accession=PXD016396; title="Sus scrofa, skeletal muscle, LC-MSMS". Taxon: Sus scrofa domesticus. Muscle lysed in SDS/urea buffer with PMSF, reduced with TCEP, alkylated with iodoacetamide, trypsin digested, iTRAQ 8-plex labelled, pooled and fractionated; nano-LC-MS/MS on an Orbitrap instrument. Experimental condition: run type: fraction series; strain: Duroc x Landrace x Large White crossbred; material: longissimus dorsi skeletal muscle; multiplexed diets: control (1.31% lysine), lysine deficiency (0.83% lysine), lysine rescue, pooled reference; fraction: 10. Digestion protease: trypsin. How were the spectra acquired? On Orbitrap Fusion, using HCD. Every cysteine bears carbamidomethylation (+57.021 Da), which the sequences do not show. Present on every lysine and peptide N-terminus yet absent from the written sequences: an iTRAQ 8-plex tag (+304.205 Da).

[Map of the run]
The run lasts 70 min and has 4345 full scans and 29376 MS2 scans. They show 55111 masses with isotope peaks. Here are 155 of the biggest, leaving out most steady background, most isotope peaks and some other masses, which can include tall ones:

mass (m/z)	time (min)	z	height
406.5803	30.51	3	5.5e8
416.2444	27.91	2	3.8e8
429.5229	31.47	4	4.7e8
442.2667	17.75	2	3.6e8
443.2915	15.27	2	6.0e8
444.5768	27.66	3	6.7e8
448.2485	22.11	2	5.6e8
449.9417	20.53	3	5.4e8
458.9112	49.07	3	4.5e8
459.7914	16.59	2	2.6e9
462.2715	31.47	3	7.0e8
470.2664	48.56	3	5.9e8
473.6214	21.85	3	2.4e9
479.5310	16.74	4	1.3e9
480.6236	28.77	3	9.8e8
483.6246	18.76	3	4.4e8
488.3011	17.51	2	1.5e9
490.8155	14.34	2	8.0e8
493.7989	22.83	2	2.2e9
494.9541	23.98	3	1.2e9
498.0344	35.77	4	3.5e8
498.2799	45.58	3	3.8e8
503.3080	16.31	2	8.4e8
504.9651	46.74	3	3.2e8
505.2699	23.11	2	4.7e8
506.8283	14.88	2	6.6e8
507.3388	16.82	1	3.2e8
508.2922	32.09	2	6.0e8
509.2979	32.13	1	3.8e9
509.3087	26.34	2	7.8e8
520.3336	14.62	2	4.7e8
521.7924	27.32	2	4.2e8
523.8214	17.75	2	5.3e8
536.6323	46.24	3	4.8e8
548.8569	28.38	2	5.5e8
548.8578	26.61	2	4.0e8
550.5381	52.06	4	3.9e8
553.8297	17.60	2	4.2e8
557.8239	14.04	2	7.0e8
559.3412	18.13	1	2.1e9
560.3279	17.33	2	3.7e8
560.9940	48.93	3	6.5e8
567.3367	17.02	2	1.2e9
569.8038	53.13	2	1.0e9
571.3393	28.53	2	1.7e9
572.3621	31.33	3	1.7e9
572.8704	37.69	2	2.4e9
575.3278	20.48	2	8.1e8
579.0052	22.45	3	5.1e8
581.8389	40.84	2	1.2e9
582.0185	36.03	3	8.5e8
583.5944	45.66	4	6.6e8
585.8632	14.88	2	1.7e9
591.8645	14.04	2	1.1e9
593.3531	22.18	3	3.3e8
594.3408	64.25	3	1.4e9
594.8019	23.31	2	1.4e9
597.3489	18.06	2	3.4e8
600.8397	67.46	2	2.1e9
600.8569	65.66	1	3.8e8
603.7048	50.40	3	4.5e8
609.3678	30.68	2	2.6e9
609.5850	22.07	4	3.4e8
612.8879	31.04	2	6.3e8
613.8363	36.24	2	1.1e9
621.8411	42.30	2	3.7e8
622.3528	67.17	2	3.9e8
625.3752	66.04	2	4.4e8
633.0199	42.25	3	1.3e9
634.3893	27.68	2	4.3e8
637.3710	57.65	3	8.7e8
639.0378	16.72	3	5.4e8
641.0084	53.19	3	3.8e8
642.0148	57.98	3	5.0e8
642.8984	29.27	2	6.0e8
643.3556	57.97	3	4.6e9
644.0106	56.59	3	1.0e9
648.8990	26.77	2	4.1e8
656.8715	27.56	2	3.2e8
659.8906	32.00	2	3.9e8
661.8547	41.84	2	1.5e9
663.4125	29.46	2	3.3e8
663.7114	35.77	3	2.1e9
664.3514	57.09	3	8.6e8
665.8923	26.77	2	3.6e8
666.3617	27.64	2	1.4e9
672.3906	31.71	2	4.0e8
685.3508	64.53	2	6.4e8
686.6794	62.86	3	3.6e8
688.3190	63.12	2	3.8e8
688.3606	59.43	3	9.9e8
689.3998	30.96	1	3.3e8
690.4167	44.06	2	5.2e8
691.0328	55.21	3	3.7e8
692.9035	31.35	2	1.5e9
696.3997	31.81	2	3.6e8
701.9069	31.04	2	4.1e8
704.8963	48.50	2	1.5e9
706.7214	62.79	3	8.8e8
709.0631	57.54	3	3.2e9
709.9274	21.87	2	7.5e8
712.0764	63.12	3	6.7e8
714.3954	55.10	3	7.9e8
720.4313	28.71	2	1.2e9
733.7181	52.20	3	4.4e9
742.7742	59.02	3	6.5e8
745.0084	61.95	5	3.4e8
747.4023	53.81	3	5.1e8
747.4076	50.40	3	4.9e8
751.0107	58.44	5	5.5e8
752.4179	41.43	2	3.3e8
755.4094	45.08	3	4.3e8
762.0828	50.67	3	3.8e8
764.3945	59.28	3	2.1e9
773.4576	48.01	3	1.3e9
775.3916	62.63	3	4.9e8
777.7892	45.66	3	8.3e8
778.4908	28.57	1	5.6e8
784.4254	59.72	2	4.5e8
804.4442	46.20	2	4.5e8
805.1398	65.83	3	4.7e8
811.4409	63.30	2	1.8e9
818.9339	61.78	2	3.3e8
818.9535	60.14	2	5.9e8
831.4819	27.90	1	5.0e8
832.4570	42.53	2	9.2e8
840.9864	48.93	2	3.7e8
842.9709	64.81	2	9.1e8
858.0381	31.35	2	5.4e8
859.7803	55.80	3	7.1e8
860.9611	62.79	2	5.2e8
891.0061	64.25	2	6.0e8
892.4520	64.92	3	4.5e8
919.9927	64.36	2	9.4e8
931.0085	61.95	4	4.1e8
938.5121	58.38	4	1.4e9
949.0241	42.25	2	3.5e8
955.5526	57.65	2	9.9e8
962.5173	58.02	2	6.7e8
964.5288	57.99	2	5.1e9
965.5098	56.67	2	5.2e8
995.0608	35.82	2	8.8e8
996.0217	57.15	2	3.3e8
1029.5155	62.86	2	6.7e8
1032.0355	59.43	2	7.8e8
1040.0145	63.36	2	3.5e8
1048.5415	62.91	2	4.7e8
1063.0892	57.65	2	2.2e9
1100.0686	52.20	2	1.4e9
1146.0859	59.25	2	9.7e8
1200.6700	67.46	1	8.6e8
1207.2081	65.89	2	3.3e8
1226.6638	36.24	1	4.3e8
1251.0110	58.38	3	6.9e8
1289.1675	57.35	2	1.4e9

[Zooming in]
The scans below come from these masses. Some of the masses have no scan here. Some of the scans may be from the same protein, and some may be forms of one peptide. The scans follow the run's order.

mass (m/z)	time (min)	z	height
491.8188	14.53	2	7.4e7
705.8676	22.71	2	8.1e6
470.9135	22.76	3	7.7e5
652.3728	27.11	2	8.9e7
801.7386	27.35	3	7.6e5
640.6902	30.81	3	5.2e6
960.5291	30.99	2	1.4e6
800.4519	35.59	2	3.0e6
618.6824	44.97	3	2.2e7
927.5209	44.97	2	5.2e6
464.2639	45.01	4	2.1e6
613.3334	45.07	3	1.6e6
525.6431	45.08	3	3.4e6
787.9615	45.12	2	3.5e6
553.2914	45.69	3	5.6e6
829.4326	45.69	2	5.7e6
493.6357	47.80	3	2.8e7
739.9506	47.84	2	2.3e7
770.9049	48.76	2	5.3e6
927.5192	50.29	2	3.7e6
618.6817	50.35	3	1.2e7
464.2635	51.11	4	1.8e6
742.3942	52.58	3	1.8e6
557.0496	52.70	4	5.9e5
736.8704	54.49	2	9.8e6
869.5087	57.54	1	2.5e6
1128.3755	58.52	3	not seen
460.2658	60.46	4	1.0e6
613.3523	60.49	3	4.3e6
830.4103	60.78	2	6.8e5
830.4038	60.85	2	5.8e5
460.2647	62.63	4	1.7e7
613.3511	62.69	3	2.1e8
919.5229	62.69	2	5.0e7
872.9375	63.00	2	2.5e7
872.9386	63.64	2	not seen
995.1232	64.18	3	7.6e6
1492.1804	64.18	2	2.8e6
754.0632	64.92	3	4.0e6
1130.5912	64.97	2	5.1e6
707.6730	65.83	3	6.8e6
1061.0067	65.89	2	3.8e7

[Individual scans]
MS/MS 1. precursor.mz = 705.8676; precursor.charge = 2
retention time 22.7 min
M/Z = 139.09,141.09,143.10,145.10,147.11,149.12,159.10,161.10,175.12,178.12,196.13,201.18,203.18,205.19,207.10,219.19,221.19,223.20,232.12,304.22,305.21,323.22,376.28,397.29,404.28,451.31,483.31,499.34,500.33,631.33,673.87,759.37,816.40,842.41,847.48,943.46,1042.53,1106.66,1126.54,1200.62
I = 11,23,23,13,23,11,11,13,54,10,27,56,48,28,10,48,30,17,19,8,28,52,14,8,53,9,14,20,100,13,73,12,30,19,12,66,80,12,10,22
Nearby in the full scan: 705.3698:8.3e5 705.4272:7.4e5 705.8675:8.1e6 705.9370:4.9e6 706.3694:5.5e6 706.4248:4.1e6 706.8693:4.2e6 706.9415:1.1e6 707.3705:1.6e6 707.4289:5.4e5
Peaks accounted for: y(1) +R 175.12, y(5) 631.33, y(6) +Q 759.37, b(1) +V 404.28, y(7)-CH4SO 842.41, y(8)-CH4SO 943.46, a(1) 376.28, parent-CH4SO++ 673.87
Suggested sequence: VTM(ox)QNLNDR
Match confidence: probable, 90%

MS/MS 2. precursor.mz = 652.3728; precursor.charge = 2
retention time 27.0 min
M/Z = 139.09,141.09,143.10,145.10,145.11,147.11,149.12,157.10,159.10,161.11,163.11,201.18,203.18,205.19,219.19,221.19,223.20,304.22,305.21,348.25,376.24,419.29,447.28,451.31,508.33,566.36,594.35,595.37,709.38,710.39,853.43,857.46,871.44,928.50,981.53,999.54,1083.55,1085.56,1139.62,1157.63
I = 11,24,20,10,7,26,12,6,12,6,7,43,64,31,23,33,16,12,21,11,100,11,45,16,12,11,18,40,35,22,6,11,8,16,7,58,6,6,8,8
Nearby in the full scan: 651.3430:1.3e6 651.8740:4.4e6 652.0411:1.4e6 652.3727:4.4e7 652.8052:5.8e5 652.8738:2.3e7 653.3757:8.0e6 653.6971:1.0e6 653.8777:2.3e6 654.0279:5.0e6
Peaks accounted for: y(1) +K 451.31, y(2) +G 508.33, y(3) +S 595.37, y(4) +N(deam) 710.39, y(5) +F 857.46, y(6) +A 928.50, b(1) +A 376.24, b(2) +A 447.28, b(3) +F 594.35, b(4) +N(deam) 709.38, b(6) +SG 853.43, a(1) 348.25, a(2) 419.29, a(3) 566.36, intact tag 305.21
Suggested sequence: AAFN(deam)SGK
Match confidence: confident, 99%

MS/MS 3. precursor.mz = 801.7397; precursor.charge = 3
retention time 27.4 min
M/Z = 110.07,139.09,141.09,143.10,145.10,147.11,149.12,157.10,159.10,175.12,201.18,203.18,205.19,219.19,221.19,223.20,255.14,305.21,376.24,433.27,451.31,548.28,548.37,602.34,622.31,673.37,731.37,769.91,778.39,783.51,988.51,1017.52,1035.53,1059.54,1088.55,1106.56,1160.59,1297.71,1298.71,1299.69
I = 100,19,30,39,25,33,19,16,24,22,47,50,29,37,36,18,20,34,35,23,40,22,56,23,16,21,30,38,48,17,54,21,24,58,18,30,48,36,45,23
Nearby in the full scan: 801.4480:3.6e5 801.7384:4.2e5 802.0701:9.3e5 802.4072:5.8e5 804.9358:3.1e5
Peaks accounted for: y(1) +R 175.12, y(7) 731.37, y(10) +GTV 988.51, y(11) +A 1059.54, y(12) +T 1160.59, b(1) +Q 433.27, b(4) +DTE 778.39, b(7) +LGS 1035.53, b(8) +A 1106.56, b(9)++ +H 622.31, y(2)-NH3 255.14, b(7)-H2O 1017.52, b(8)-H2O 1088.55, imm(H) 110.07
Suggested sequence: QDTELGSAHTAGTVSSPTSPR
Match confidence: probable, 90%

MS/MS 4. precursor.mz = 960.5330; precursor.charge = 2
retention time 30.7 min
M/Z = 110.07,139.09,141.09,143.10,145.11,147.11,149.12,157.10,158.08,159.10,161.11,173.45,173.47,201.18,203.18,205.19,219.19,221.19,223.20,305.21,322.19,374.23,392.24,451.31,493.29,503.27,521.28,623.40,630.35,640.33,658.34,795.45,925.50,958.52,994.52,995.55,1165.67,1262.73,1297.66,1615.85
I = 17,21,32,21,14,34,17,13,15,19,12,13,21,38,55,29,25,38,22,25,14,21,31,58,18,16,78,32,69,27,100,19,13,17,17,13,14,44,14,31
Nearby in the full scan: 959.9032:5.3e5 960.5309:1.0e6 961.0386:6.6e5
Peaks accounted for: y(1) +K 451.31, y(3) +TA 623.40, y(5) +GD 795.45, y(7) +SI 995.55, y(9) +GL 1165.67, y(10) +P 1262.73, b(1) +S 392.24, b(2) +E 521.28, b(3) +H 658.34, b(6) +PGL 925.50, b(10) 1297.66, b(2)-H2O 503.27, b(3)-H2O 640.33, b(7)-H2O 994.52, a(2) 493.29, a(3) 630.35, imm(H) 110.07
Suggested sequence: SEHPGLSIGDTAK
Match confidence: confident, 99%

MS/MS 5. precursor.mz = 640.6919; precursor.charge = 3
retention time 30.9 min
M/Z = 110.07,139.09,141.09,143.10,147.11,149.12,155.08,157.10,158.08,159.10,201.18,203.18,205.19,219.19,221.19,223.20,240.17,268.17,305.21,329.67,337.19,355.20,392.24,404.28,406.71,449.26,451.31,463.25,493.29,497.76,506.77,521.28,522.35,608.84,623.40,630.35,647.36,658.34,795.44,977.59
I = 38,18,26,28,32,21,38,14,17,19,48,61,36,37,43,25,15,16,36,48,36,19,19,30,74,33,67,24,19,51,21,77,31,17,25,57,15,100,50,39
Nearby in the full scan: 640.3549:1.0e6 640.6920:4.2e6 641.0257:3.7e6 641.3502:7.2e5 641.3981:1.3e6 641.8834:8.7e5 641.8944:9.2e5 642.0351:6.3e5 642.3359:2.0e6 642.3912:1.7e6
The same neutral mass as scan 4, in a different charge state and at about the same time. Shared peaks include scan 4's b(1), b(2), b(3), y(1), y(3) and y(5).
Peaks accounted for: y(1) +K 451.31, y(2) +A 522.35, y(3) +T 623.40, y(5) +GD 795.44, b(1) +S 392.24, b(2) +E 521.28, b(3) +H 658.34, b(3)++ 329.67, b(5)++ +PG 406.71, b(6)++ +L 463.25, b(7)++ +S 506.77, b(7)-H2O++ 497.76, a(2) 493.29, a(3) 630.35, int. PG 155.08, int. PGL 268.17, int. PGLS 355.20, imm(H) 110.07
Suggested sequence: SEHPGLSIGDTAK
Match confidence: confident, 99%

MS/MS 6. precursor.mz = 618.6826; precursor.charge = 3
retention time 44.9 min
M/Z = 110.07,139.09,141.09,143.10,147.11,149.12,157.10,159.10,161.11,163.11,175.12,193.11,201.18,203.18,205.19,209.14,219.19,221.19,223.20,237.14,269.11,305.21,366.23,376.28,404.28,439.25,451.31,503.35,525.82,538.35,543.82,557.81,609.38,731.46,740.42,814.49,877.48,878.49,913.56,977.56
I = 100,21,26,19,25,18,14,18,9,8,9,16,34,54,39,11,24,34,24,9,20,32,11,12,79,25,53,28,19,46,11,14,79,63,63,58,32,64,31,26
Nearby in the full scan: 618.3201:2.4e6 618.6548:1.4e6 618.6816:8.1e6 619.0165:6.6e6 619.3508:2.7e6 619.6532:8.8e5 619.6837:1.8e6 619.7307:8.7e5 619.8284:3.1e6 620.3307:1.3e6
Peaks accounted for: y(1) +K 451.31, y(2) +S 538.35, y(3) +A 609.38, y(4) +M 740.42, y(5) +H 877.48, y(5)++ 439.25, b(1) +V 404.28, b(2) +V 503.35, b(4) +DL 731.46, b(5) +M(ox) 878.49, b(6) +V 977.56, b(7)++ +H 557.81, b(5)-CH4SO 814.49, b(6)-CH4SO 913.56, a(1) 376.28, int. VH-CO 209.14, int. VH 237.14, int. HM 269.11, imm(H) 110.07
Suggested sequence: VVDLM(ox)VHMASK
Match confidence: confident, 99%

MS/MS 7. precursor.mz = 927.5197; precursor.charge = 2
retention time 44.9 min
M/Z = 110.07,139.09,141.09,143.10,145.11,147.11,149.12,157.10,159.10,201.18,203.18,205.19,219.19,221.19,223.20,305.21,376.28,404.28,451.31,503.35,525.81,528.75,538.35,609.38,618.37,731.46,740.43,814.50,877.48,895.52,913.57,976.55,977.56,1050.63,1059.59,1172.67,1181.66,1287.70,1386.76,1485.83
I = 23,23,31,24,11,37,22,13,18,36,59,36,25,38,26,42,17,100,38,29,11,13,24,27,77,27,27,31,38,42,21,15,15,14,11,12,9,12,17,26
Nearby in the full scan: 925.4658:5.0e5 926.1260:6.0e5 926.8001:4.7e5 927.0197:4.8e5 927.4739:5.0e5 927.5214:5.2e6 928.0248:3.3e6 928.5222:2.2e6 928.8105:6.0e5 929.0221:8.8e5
The same neutral mass as scan 6, at another charge and at about the same time. Shared peaks include scan 6's b(2), b(4), b(6), y(1), y(2), y(3), y(4) and y(5).
Peaks accounted for: y(1) +K 451.31, y(2) +S 538.35, y(3) +A 609.38, y(4) +M 740.43, y(5) +H 877.48, y(6) +V 976.55, b(1) +V 404.28, b(2) +V 503.35, b(3) +D 618.37, b(4) +L 731.46, b(6) +M(ox)V 977.56, y(8)-CH4SO 1172.67, y(9)-CH4SO 1287.70, y(10)-CH4SO 1386.76, b(5)-CH4SO 814.50, b(8)-CH4SO 1181.66, a(1) 376.28, parent-CH4SO++ 895.52, imm(H) 110.07
Suggested sequence: VVDLM(ox)VHMASK
Match confidence: confident, 99%

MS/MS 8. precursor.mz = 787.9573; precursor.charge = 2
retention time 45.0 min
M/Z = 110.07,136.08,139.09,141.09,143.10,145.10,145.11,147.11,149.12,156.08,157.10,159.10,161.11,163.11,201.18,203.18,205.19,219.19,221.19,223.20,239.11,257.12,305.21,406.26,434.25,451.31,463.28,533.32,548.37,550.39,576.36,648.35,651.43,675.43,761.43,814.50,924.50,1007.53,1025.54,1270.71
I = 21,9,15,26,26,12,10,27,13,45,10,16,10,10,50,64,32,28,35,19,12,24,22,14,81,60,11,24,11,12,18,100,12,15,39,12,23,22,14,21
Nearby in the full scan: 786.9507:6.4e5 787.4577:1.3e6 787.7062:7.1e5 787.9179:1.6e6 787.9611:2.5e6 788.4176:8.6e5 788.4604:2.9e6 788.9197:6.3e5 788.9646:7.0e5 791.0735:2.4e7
Peaks accounted for: y(1) +K 451.31, y(2) +V 550.39, y(3) +T 651.43, y(4) +Y 814.50, b(1) +E 434.25, b(2) +V 533.32, b(3) +D 648.35, b(4) +I 761.43, b(5) +Y 924.50, b(6) +T 1025.54, b(6)-H2O 1007.53, a(1) 406.26, imm(Y) 136.08
Suggested sequence: EVDIYTVK
Match confidence: confident, 99%

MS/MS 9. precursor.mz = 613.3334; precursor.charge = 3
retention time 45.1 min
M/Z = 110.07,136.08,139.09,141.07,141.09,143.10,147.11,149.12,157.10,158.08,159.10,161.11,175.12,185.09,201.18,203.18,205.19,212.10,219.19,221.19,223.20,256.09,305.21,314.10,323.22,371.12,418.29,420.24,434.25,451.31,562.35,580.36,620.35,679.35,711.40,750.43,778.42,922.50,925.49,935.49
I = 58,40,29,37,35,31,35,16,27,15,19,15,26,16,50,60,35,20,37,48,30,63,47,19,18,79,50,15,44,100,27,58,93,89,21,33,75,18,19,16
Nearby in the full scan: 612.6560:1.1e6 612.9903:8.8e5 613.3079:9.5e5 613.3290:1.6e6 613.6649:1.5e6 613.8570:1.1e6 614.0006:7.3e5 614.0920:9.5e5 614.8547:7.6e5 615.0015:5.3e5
Peaks accounted for: y(1) +K 451.31, y(2) +E 580.36, y(3) +M 711.40, b(1) +E 434.25, b(4) +STG 679.35, b(5) +V 778.42, b(6) +F 925.49, y(2)-H2O 562.35, a(5) 750.43
Suggested sequence: ESTGVFTTMEK
Match confidence: confident, 99%

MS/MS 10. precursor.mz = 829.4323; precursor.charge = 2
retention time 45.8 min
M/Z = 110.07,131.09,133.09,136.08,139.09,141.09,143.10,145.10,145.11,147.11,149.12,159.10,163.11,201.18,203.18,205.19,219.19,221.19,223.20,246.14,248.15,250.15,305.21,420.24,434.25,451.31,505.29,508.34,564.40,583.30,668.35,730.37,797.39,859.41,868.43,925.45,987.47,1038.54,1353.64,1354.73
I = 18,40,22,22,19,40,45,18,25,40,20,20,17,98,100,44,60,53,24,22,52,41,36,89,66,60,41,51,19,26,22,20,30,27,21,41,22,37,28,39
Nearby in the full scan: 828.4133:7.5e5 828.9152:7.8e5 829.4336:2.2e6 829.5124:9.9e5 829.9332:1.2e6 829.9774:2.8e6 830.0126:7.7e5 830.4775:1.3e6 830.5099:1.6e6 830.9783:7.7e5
Peaks accounted for: y(1) +K 451.31, y(2) +G 508.34, b(1) +D 420.24, b(2) +Y 583.30, b(3) +F 730.37, b(4) +E 859.41, b(5) +Q 987.47, imm(Y) 136.08
Suggested sequence: DYFEQYGK
Match confidence: confident, 99%
Another precursor seems to contribute: EAYEAGLIGK (2+, m/z 829.98): b(2) 505.29, b(3) 668.35, b(4) 797.39, b(5) 868.43, b(6) 925.45, b(7) 1038.54

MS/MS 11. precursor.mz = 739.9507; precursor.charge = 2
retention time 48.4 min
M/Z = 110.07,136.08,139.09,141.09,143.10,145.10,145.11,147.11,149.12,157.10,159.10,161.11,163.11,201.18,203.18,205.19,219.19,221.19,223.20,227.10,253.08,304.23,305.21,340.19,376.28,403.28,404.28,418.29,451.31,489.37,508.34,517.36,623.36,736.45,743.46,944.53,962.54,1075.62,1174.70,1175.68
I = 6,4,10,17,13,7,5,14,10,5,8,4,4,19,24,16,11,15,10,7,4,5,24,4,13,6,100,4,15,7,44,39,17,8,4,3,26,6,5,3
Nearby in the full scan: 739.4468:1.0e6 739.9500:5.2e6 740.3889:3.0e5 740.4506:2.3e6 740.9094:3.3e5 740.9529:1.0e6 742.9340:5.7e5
Peaks accounted for: y(1) +K 451.31, y(2) +G 508.34, y(3) +N(deam) 623.36, y(4) +L 736.45, y(6) +PE 962.54, y(7) +I 1075.62, b(1) +V 404.28, b(2) +I 517.36, b(4) +PE 743.46, y(6)-H2O 944.53, a(1) 376.28, a(2) 489.37, int. PE 227.10
Suggested sequence: VIPELN(deam)GK
Match confidence: confident, 99%

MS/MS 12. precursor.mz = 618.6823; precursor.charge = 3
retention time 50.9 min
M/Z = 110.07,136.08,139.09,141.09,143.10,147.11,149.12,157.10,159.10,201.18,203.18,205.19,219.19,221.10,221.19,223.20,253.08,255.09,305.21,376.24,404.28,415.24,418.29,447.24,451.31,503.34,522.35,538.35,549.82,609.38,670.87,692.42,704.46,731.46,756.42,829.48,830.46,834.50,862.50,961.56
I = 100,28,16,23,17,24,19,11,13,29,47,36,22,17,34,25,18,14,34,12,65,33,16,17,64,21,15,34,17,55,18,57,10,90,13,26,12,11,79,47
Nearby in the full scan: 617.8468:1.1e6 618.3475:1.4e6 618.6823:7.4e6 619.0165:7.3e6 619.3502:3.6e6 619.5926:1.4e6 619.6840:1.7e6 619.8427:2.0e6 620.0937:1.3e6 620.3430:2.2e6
Same neutral mass as scan 7, in a different charge state, but 6 min later. A modification may sit on another residue here, which would move the fragments between the two sites. Shared peaks include scan 7's b(1), b(2), b(4), y(1), y(2) and y(3).
Peaks accounted for: y(1) +K 451.31, y(2) +S 538.35, y(3) +A 609.38, y(4) +M(ox) 756.42, y(5)++ +H 447.24, b(1) +V 404.28, b(2) +V 503.34, b(4) +DL 731.46, b(5) +M 862.50, b(6) +V 961.56, b(7)++ +H 549.82, y(4)-CH4SO 692.42, y(5)-CH4SO 829.48, y(5)-CH4SO++ 415.24, a(5) 834.50, imm(H) 110.07
Suggested sequence: VVDLMVHM(ox)ASK
Match confidence: confident, 99%

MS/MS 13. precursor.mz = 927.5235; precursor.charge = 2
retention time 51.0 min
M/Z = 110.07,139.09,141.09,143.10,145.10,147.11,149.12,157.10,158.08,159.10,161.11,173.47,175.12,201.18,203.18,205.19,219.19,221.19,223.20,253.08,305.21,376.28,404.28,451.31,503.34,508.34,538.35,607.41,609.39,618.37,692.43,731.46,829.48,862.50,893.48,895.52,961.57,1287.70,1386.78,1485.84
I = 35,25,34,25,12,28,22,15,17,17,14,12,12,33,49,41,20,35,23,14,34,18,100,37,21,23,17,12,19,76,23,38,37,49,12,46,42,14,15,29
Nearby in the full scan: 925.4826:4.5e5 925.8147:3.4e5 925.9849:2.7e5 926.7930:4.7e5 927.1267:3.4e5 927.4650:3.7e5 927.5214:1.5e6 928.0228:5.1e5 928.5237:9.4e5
The same neutral mass as scan 6, at another charge, but 6 min later. A modification may sit on another residue here, which would move the fragments between the two sites. The peaks in common include that scan's b(1), b(2), b(4), y(1), y(2) and y(3).
Peaks accounted for: y(1) +K 451.31, y(2) +S 538.35, y(3) +A 609.39, y(5) +HM(ox) 893.48, b(1) +V 404.28, b(2) +V 503.34, b(3) +D 618.37, b(4) +L 731.46, b(5) +M 862.50, b(6) +V 961.57, y(4)-CH4SO 692.43, y(5)-CH4SO 829.48, y(9)-CH4SO 1287.70, y(10)-CH4SO 1386.78, a(1) 376.28, parent-CH4SO++ 895.52, imm(H) 110.07
Suggested sequence: VVDLMVHM(ox)ASK
Match confidence: confident, 99%

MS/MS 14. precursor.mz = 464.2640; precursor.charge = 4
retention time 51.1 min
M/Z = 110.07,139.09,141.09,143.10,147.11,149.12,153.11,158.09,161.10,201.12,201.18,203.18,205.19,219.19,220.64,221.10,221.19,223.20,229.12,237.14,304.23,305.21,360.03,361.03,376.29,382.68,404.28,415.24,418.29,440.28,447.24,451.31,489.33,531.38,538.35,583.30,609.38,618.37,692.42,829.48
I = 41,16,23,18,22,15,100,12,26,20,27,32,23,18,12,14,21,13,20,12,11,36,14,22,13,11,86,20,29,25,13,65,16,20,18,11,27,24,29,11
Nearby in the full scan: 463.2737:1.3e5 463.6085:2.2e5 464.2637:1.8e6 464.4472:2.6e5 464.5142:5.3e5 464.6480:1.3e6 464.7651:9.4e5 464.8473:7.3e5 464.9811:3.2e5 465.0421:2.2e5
Same neutral mass as scan 6, at another charge, but 6 min later. A modification may sit on another residue here, which would move the fragments between the two sites. Recurring here: scan 6's b(1), y(1), y(2) and y(3).
Peaks accounted for: y(1) +K 451.31, y(2) +S 538.35, y(3) +A 609.38, y(5)++ +HM(ox) 447.24, b(1) +V 404.28, b(3) +VD 618.37, y(4)-CH4SO 692.42, y(5)-CH4SO 829.48, y(5)-CH4SO++ 415.24, imm(H) 110.07
Suggested sequence: VVDLMVHM(ox)ASK
Match confidence: likely, 80%
Could also be: VVDLM(ox)VHMASK (unlikely, 15%)

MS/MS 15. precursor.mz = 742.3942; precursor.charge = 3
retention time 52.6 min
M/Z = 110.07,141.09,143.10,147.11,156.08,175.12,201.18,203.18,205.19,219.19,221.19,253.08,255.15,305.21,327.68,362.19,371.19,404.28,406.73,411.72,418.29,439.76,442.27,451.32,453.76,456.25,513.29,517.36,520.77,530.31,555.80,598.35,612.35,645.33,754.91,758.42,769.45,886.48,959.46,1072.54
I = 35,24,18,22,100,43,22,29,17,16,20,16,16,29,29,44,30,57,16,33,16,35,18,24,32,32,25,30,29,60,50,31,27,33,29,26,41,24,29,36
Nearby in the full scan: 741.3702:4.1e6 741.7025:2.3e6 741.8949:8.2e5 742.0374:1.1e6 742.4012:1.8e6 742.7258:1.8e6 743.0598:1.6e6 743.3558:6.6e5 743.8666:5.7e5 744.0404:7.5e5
Peaks accounted for: y(1) +H 156.08, y(2) +V 255.15, b(1) +V 404.28, b(2) +I 517.36, b(4) +HD 769.45, b(5)++ +H 453.76, b(7)++ +FG 555.80, b(8)++ +I 612.35, b(11)++ +VEG 754.91, imm(H) 110.07
Suggested sequence: VIHDHFGIVEGLM(ox)TTVH
Match confidence: confident, 99%

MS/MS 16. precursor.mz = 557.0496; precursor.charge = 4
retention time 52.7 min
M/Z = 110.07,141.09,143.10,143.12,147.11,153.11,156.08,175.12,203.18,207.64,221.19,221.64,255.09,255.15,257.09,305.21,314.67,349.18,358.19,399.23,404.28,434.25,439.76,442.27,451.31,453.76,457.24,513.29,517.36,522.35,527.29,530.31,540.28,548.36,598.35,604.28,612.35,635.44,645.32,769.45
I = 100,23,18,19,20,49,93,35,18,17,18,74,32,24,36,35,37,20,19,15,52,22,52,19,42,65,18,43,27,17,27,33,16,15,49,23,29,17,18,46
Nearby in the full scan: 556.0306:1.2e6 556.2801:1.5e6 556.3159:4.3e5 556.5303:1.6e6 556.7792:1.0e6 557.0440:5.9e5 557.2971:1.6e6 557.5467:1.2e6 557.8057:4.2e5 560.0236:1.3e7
The same neutral mass as scan 15, in a different charge state and at about the same time. Shared peaks include that scan's b(1), b(2), b(4), b(5)++, b(8)++, y(1) and y(2).
Peaks accounted for: y(1) +H 156.08, y(2) +V 255.15, y(4) +TT 457.24, y(5) +M(ox) 604.28, b(1) +V 404.28, b(2) +I 517.36, b(4) +HD 769.45, b(5)++ +H 453.76, b(6)++ +F 527.29, b(8)++ +GI 612.35, y(5)-CH4SO 540.28, imm(H) 110.07
Suggested sequence: VIHDHFGIVEGLM(ox)TTVH
Match confidence: confident, 99%

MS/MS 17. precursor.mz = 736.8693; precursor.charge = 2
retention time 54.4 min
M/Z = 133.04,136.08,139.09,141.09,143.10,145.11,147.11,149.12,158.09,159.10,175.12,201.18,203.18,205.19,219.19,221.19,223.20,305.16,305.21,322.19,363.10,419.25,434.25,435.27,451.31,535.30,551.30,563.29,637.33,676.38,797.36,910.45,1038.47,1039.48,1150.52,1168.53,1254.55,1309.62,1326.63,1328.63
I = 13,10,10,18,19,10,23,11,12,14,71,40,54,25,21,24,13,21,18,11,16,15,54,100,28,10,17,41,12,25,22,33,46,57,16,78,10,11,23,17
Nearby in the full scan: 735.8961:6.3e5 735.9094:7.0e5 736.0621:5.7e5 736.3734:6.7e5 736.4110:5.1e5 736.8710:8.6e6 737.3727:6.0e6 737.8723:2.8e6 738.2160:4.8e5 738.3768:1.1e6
Peaks accounted for: y(1) +R 175.12, y(2) +F 322.19, y(3) +L 435.27, y(5) +SD 637.33, y(6) +C 797.36, y(7) +L 910.45, y(8) +E 1039.48, b(1) +E 434.25, b(2) +E 563.29, b(3) +L 676.38, b(6) +CSD 1038.47, y(1)-NH3 158.09, y(2)-NH3 305.16, a(2) 535.30, int. CSD 363.10, imm(C(cam)) 133.04
Suggested sequence: EELCSDLFR
Match confidence: confident, 99%

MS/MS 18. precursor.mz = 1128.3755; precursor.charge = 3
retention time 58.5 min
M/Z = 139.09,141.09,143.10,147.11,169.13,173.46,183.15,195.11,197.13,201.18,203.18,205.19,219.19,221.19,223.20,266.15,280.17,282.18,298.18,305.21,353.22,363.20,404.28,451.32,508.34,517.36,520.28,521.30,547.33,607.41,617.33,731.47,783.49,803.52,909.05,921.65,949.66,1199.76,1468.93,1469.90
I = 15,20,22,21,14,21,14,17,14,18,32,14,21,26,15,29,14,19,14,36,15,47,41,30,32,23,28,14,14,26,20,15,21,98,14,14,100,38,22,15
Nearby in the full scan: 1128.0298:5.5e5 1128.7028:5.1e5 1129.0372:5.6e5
Peaks accounted for: -
Suggested sequence: not identified

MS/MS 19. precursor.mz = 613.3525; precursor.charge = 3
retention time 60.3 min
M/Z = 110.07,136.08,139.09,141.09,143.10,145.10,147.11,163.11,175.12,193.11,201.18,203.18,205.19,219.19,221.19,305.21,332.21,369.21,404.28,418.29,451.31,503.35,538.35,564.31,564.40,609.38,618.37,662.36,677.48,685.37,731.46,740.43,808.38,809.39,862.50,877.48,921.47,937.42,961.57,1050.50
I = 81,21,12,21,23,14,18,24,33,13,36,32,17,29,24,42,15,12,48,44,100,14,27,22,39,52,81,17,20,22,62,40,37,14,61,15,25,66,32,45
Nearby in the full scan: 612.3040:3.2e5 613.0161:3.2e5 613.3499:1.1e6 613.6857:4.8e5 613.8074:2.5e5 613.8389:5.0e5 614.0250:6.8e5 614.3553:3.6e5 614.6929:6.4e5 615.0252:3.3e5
Relative to scan 7, the neutral mass is about 15.99 Da lighter. Shared peaks include scan 7's b(2), b(3), b(4), y(1), y(2), y(3), y(4) and y(5). Shifted by that mass: that scan's b(6) to 961.57.
Peaks accounted for: y(1) +K 451.31, y(2) +S 538.35, y(3) +A 609.38, y(4) +M 740.43, y(5) +H 877.48, b(1) +V 404.28, b(2) +V 503.35, b(3) +D 618.37, b(4) +L 731.46, b(5) +M 862.50, b(6) +V 961.57, imm(H) 110.07
Suggested sequence: VVDLMVHMASK
Match confidence: confident, 99%
Another precursor seems to contribute: ICDDELILIK (3+, m/z 614.02): y(2) 564.40, y(3) 677.48, b(4) 808.38, b(5) 937.42, b(6) 1050.50

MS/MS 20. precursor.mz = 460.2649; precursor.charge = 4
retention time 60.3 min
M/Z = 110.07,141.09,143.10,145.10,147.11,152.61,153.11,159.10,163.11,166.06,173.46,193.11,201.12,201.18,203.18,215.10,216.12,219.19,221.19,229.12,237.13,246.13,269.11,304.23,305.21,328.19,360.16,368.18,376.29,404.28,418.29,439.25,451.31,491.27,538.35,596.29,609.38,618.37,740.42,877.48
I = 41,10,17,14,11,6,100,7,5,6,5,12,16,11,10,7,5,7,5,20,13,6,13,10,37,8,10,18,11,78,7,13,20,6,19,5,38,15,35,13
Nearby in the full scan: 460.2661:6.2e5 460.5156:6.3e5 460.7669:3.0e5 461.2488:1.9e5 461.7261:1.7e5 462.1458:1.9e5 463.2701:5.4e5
Same neutral mass as scan 19, at another charge and at about the same time. The peaks in common include scan 19's b(1), b(3), y(1), y(2), y(3), y(4) and y(5).
Peaks accounted for: y(1) +K 451.31, y(2) +S 538.35, y(3) +A 609.38, y(4) +M 740.42, y(5) +H 877.48, y(5)++ 439.25, b(1) +V 404.28, b(3) +VD 618.37, a(1) 376.29, int. DL-CO 201.12, int. VD 215.10, int. DL 229.12, int. VH 237.13, int. HM 269.11, int. VDL 328.19, int. DLM 360.16, imm(H) 110.07
Suggested sequence: VVDLMVHMASK
Match confidence: confident, 99%

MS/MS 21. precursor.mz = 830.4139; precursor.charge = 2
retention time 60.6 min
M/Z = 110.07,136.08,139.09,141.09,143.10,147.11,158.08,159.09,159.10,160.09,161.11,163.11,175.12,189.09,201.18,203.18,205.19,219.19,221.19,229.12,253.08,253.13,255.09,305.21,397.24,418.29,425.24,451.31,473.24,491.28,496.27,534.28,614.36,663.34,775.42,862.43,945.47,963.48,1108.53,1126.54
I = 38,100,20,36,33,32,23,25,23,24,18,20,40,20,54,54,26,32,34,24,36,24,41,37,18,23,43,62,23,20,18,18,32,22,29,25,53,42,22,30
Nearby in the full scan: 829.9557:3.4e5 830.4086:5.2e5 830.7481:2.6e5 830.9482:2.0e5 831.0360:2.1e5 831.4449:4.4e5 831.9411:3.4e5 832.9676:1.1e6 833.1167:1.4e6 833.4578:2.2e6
Peaks accounted for: y(5) 534.28, b(1) +W 491.28, b(3) +GD 663.34, b(6) +AGA 862.43, b(7) +T 963.48, b(8) +Y 1126.54, y(2)-H2O 189.09, b(7)-H2O 945.47, b(8)-H2O 1108.53, imm(Y) 136.08, imm(W) 159.09
Suggested sequence: WGDAGATYVVEST
Match confidence: likely, 65%

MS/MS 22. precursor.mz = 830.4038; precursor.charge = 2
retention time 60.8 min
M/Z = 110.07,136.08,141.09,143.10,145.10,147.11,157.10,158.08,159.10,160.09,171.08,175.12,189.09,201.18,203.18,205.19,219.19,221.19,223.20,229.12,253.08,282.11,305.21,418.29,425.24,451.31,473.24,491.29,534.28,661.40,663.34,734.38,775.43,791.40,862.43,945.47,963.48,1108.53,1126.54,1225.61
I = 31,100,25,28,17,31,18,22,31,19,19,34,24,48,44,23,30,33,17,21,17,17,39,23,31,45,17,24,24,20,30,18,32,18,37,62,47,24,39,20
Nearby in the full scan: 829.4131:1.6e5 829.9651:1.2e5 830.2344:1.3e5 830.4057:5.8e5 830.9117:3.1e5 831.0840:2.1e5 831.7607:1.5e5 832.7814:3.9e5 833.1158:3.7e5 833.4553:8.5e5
Peaks accounted for: y(5) 534.28, b(1) +W 491.29, b(3) +GD 663.34, b(4) +A 734.38, b(5) +G 791.40, b(6) +A 862.43, b(7) +T 963.48, b(8) +Y 1126.54, b(9) +V 1225.61, y(2)-H2O 189.09, b(7)-H2O 945.47, b(8)-H2O 1108.53, imm(Y) 136.08
Suggested sequence: WGDAGATYVVEST
Match confidence: confident, 99%

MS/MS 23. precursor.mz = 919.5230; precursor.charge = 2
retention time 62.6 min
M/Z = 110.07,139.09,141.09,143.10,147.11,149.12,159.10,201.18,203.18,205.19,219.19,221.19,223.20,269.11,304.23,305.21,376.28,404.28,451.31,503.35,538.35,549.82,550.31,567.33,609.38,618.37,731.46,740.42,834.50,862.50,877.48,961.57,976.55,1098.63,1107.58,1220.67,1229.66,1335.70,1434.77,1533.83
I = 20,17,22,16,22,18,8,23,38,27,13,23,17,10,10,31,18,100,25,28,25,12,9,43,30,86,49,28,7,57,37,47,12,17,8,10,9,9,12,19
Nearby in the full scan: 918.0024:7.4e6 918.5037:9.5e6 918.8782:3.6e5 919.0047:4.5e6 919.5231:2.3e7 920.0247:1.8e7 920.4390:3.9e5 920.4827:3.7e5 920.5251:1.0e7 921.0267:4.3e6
The same neutral mass as scan 20, at another charge, but 2 min later. Shared peaks include scan 20's b(1), b(3), y(1), y(2), y(3), y(4) and y(5).
Peaks accounted for: y(1) +K 451.31, y(2) +S 538.35, y(3) +A 609.38, y(4) +M 740.42, y(5) +H 877.48, y(6) +V 976.55, y(7) +M 1107.58, y(8) +L 1220.67, y(9) +D 1335.70, y(10) +V 1434.77, b(1) +V 404.28, b(2) +V 503.35, b(3) +D 618.37, b(4) +L 731.46, b(5) +M 862.50, b(6) +V 961.57, b(7) +H 1098.63, b(7)++ 549.82, b(8) +M 1229.66, a(1) 376.28, a(5) 834.50, int. HM 269.11, imm(H) 110.07
Suggested sequence: VVDLMVHMASK
Match confidence: confident, 99%

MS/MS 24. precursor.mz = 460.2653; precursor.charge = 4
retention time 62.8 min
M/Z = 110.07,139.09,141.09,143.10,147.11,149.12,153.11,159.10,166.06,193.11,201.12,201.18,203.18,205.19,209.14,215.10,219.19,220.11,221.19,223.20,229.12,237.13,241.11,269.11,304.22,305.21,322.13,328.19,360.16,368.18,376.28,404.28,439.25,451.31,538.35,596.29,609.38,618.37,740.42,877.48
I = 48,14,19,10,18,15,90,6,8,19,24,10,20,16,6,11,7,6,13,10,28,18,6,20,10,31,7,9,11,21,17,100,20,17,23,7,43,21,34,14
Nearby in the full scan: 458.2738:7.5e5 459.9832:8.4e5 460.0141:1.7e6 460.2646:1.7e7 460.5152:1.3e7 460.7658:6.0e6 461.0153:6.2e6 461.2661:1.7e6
Same neutral mass as scan 23, in a different charge state and at about the same time. Shared peaks include scan 23's b(1), b(3), y(1), y(2), y(3), y(4) and y(5).
Peaks accounted for: y(1) +K 451.31, y(2) +S 538.35, y(3) +A 609.38, y(4) +M 740.42, y(5) +H 877.48, y(5)++ 439.25, b(1) +V 404.28, b(3) +VD 618.37, a(1) 376.28, int. DL-CO 201.12, int. VH-CO 209.14, int. VD 215.10, int. DL 229.12, int. VH 237.13, int. HM-CO 241.11, int. HM 269.11, int. VDL 328.19, int. DLM 360.16, imm(H) 110.07
Suggested sequence: VVDLMVHMASK
Match confidence: confident, 99%

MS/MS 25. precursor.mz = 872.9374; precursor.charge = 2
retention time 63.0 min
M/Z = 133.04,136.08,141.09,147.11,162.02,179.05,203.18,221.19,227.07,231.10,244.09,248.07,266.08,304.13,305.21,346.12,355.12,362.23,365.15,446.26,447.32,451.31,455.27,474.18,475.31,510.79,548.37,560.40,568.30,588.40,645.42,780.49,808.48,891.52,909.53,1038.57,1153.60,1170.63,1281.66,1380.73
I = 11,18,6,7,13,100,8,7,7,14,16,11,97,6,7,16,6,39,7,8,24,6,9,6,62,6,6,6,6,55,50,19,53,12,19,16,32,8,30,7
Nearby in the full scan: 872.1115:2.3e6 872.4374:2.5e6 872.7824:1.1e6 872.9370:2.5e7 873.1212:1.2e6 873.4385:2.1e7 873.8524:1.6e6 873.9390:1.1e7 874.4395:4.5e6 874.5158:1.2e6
Peaks accounted for: y(1) +C 179.05, y(2) +S 266.08, y(3) +V 365.15, b(1) +G 362.23, b(2) +I 475.31, b(3) +L 588.40, b(4) +G 645.42, b(5) +Y 808.48, b(6) +T 909.53, b(7) +E 1038.57, b(8) +D 1153.60, b(9) +Q 1281.66, b(10) +V 1380.73, y(2)-H2O 248.07, b(6)-H2O 891.52, a(2) 447.32, a(3) 560.40, a(5) 780.49, int. TE 231.10, int. DQ 244.09, int. TED 346.12, int. TEDQ 474.18, imm(C(cam)) 133.04, imm(Y) 136.08
Suggested sequence: GILGYTEDQVVSC
Match confidence: confident, 99%

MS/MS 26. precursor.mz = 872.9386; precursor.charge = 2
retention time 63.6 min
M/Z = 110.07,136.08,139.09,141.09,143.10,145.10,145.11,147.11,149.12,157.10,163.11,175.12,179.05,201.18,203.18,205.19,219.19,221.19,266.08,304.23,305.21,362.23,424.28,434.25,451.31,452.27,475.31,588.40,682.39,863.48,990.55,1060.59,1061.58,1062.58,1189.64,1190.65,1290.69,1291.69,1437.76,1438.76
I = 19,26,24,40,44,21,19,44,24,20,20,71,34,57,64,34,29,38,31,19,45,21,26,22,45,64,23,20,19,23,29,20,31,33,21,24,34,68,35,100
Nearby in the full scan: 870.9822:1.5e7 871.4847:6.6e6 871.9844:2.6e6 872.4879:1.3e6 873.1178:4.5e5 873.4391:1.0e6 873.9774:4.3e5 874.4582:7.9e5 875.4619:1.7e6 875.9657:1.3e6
Peaks accounted for: y(1) +C 179.05, y(2) +S 266.08, b(1) +G 362.23, b(2) +I 475.31, b(3) +L 588.40, imm(Y) 136.08
Suggested sequence: GILGYTEDQVVSC
Match confidence: unlikely, 35%

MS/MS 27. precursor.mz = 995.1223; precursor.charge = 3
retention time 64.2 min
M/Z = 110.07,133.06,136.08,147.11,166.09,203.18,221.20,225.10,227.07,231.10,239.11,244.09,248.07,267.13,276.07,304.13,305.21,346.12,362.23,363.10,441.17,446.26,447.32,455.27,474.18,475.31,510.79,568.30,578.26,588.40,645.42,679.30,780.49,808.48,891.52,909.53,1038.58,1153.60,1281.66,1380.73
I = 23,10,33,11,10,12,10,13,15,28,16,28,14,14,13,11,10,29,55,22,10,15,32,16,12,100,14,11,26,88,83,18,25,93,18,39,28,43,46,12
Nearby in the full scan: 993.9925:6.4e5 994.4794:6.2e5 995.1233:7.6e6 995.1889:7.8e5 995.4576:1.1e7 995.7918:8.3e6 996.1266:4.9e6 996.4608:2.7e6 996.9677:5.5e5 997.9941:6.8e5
Against scan 25, the neutral mass is about 1238.48 Da heavier. The peaks in common include that scan's b(3), b(4), b(5), b(6), b(7), b(8), b(9) and b(10).
Peaks accounted for: y(1) +F 166.09, y(2) +T 267.13, y(5) +HSS 578.26, y(6) +T 679.30, b(1) +G 362.23, b(2) +I 475.31, b(3) +L 588.40, b(4) +G 645.42, b(5) +Y 808.48, b(6) +T 909.53, b(7) +E 1038.58, b(8) +D 1153.60, b(9) +Q 1281.66, b(10) +V 1380.73, b(6)-H2O 891.52, a(2) 447.32, a(5) 780.49, int. HS 225.10, int. TE 231.10, int. TH 239.11, int. DQ 244.09, int. SC 248.07, int. CD 276.07, int. TED 346.12, int. SDTH 441.17, int. TEDQ 474.18, imm(H) 110.07, imm(Y) 136.08
Suggested sequence: GILGYTEDQVVSCDFNSDTHSSTF
Match confidence: confident, 99%

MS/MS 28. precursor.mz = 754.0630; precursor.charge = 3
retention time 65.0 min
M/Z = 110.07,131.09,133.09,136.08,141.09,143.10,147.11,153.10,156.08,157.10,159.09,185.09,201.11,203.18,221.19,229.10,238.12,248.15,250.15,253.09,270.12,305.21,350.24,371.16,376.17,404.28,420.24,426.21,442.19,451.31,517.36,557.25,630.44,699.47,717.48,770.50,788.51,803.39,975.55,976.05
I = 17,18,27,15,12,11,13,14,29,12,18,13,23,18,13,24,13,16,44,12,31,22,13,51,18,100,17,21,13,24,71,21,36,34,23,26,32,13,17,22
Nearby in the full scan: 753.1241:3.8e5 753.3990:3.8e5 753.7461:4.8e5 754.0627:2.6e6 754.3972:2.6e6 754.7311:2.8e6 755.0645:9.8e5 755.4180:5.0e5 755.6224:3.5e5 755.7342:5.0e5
Peaks accounted for: y(1) +H 156.08, y(2) +N 270.12, y(4) +GV 426.21, y(5) +M 557.25, y(7) +FV 803.39, b(1) +V 404.28, b(2) +I 517.36, b(3) +I 630.44, b(4) +S 717.48, b(5) +A 788.51, y(2)-NH3 253.09, b(4)-H2O 699.47, b(5)-H2O 770.50, int. GV 157.10, int. PS 185.09, int. PM-CO 201.11, int. PM 229.10, int. PSAD 371.16, int. PMF 376.17, int. PSADA 442.19, imm(H) 110.07
Suggested sequence: VIISAPSADAPMFVMGVNH
Match confidence: confident, 99%

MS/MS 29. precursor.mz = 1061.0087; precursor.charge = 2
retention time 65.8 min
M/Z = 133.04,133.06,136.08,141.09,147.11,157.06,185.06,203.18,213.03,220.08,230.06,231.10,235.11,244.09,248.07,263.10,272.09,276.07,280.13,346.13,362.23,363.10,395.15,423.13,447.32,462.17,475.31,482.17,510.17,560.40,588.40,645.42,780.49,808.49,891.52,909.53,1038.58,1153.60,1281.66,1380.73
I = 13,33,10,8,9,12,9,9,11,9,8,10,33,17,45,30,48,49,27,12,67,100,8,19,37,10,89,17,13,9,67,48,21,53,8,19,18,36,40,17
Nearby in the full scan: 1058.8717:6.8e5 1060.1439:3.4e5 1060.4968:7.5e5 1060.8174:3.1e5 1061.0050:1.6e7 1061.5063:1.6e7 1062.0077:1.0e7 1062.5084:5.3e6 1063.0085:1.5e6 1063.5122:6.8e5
Against scan 25, the neutral mass is about 376.14 Da heavier. Shared peaks include scan 25's b(3), b(4), b(5), b(6), b(7), b(8), b(9) and b(10).
Peaks accounted for: y(1) +N 133.06, y(2) +F 280.13, y(3) +D 395.15, b(1) +G 362.23, b(2) +I 475.31, b(3) +L 588.40, b(4) +G 645.42, b(5) +Y 808.49, b(6) +T 909.53, b(7) +E 1038.58, b(8) +D 1153.60, b(9) +Q 1281.66, b(10) +V 1380.73, y(2)-NH3 263.10, b(6)-H2O 891.52, a(2) 447.32, a(3) 560.40, a(5) 780.49, int. SC-CO 220.08, int. SC-H2O 230.06, int. TE 231.10, int. DQ 244.09, int. SC 248.07, int. CD 276.07, int. TED 346.13, int. SCD 363.10, int. CDF 423.13, int. VSCD 462.17, int. SCDF 510.17, imm(C(cam)) 133.04, imm(Y) 136.08
Suggested sequence: GILGYTEDQVVSCDFN
Match confidence: confident, 99%

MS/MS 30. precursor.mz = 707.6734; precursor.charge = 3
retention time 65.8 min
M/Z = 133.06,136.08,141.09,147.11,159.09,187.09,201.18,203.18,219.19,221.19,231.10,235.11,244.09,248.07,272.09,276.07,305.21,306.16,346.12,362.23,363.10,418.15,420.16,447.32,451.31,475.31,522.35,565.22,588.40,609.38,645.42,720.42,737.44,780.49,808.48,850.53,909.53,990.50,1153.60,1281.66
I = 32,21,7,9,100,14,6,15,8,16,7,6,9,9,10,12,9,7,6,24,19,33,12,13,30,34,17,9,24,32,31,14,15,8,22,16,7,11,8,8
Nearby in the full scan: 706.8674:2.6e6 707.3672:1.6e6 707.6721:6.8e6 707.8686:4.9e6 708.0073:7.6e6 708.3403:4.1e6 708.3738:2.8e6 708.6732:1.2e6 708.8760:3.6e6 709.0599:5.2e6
The same neutral mass as scan 29, in a different charge state and at about the same time. The peaks in common include that scan's b(2), b(3), b(4), b(5), b(6), b(8), b(9) and y(1).
Peaks accounted for: y(1) +N 133.06, b(1) +G 362.23, b(2) +I 475.31, b(3) +L 588.40, b(4) +G 645.42, b(5) +Y 808.48, b(6) +T 909.53, b(8) +ED 1153.60, b(9) +Q 1281.66, a(2) 447.32, a(5) 780.49, int. TED 346.12, int. SCD 363.10, imm(Y) 136.08
Suggested sequence: GILGYTEDQVVSCDFN
Match confidence: confident, 99%

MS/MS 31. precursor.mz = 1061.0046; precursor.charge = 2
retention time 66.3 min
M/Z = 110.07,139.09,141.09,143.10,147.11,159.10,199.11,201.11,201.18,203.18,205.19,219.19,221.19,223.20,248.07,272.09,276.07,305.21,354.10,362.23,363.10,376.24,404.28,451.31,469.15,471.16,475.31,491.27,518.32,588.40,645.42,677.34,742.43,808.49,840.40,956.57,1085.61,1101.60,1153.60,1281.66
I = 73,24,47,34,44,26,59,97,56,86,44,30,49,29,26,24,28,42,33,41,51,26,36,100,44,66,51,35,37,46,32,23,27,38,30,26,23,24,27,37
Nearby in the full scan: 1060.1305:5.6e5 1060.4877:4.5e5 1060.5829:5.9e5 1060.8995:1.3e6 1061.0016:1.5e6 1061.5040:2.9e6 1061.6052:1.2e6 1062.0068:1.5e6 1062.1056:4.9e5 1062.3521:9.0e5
Same neutral mass as scan 30, at another charge. The peaks in common include that scan's b(1), b(2), b(3), b(4), b(5), b(8) and b(9).
Peaks accounted for: b(1) +G 362.23, b(2) +I 475.31, b(3) +L 588.40, b(4) +G 645.42, b(5) +Y 808.49, b(8) +TED 1153.60, b(9) +Q 1281.66
Suggested sequence: GILGYTEDQVVSCDFN
Match confidence: likely, 80%

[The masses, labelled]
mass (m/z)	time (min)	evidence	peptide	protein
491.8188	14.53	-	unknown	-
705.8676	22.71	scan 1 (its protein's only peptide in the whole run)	VTM(ox)QNLNDR	KRT10 of Homo sapiens (or a close relative), a contaminant (rests on one peptide)
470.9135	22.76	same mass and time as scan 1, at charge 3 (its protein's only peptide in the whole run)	VTM(ox)QNLNDR	KRT10 of Homo sapiens (or a close relative), a contaminant (rests on one peptide)
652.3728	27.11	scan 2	AAFN(deam)SGK	GAPDH
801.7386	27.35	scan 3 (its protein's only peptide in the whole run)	QDTELGSAHTAGTVSSPTSPR	MAVS (rests on one peptide)
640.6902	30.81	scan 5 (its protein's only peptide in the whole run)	SEHPGLSIGDTAK	HMGB2 (rests on one peptide)
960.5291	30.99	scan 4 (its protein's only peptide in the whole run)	SEHPGLSIGDTAK	HMGB2 (rests on one peptide)
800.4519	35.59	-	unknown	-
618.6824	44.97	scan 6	VVDLM(ox)VHMASK	GAPDH
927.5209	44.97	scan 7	VVDLM(ox)VHMASK	GAPDH
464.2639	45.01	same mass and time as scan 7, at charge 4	VVDLM(ox)VHMASK	GAPDH
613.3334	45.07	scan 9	ESTGVFTTMEK	GAPDH
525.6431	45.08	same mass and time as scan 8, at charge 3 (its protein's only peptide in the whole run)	EVDIYTVK	PRMT8 (rests on one peptide)
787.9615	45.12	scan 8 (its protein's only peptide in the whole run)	EVDIYTVK	PRMT8 (rests on one peptide)
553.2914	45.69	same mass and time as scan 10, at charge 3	DYFEQYGK	a variant or close relative of HNRNPA3
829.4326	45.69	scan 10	DYFEQYGK	a variant or close relative of HNRNPA3
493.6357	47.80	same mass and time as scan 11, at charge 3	VIPELN(deam)GK	GAPDH
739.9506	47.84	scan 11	VIPELN(deam)GK	GAPDH
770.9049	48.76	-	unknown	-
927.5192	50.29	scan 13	VVDLMVHM(ox)ASK	GAPDH
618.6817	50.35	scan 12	VVDLMVHM(ox)ASK	GAPDH
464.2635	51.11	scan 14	VVDLMVHM(ox)ASK (site uncertain)	GAPDH
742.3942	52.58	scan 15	VIHDHFGIVEGLM(ox)TTVH	GAPDH
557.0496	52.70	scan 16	VIHDHFGIVEGLM(ox)TTVH	GAPDH
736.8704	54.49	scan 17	EELCSDLFR	HSPA1B (or a close relative)
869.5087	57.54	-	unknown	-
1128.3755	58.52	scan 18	unknown	-
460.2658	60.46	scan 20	VVDLMVHMASK	GAPDH
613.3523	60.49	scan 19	VVDLMVHMASK	GAPDH
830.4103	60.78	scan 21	WGDAGATYVVEST (uncertain)	GAPDH, if the peptide is right
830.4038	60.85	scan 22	WGDAGATYVVEST	GAPDH
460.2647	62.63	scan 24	VVDLMVHMASK	GAPDH
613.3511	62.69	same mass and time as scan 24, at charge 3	VVDLMVHMASK	GAPDH
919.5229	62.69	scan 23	VVDLMVHMASK	GAPDH
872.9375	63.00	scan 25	GILGYTEDQVVSC	GAPDH
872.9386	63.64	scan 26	GILGYTEDQVVSC (only a guess)	GAPDH, if the peptide is right
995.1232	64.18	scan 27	GILGYTEDQVVSCDFNSDTHSSTF	GAPDH
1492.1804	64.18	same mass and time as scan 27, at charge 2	GILGYTEDQVVSCDFNSDTHSSTF	GAPDH
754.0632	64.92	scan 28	VIISAPSADAPMFVMGVNH	GAPDH
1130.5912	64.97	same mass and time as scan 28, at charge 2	VIISAPSADAPMFVMGVNH	GAPDH
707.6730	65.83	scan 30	GILGYTEDQVVSCDFN	GAPDH
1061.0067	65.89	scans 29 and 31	GILGYTEDQVVSCDFN	GAPDH

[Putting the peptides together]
- Scans 2, 6, 7, 9, 11, 12, 13, 14, 15, 16, 19, 20, 22, 23, 24, 25, 27, 28, 29 and 30: 10 peptides of Glyceraldehyde-3-phosphate dehydrogenase (GAPDH, P00355). These scans cover residues 19-25, 85-105, 117-135, 161-177, 218-225, 270-293 and 322-332 of its 333 residues. Scans 21, 26 and 31 may belong here too.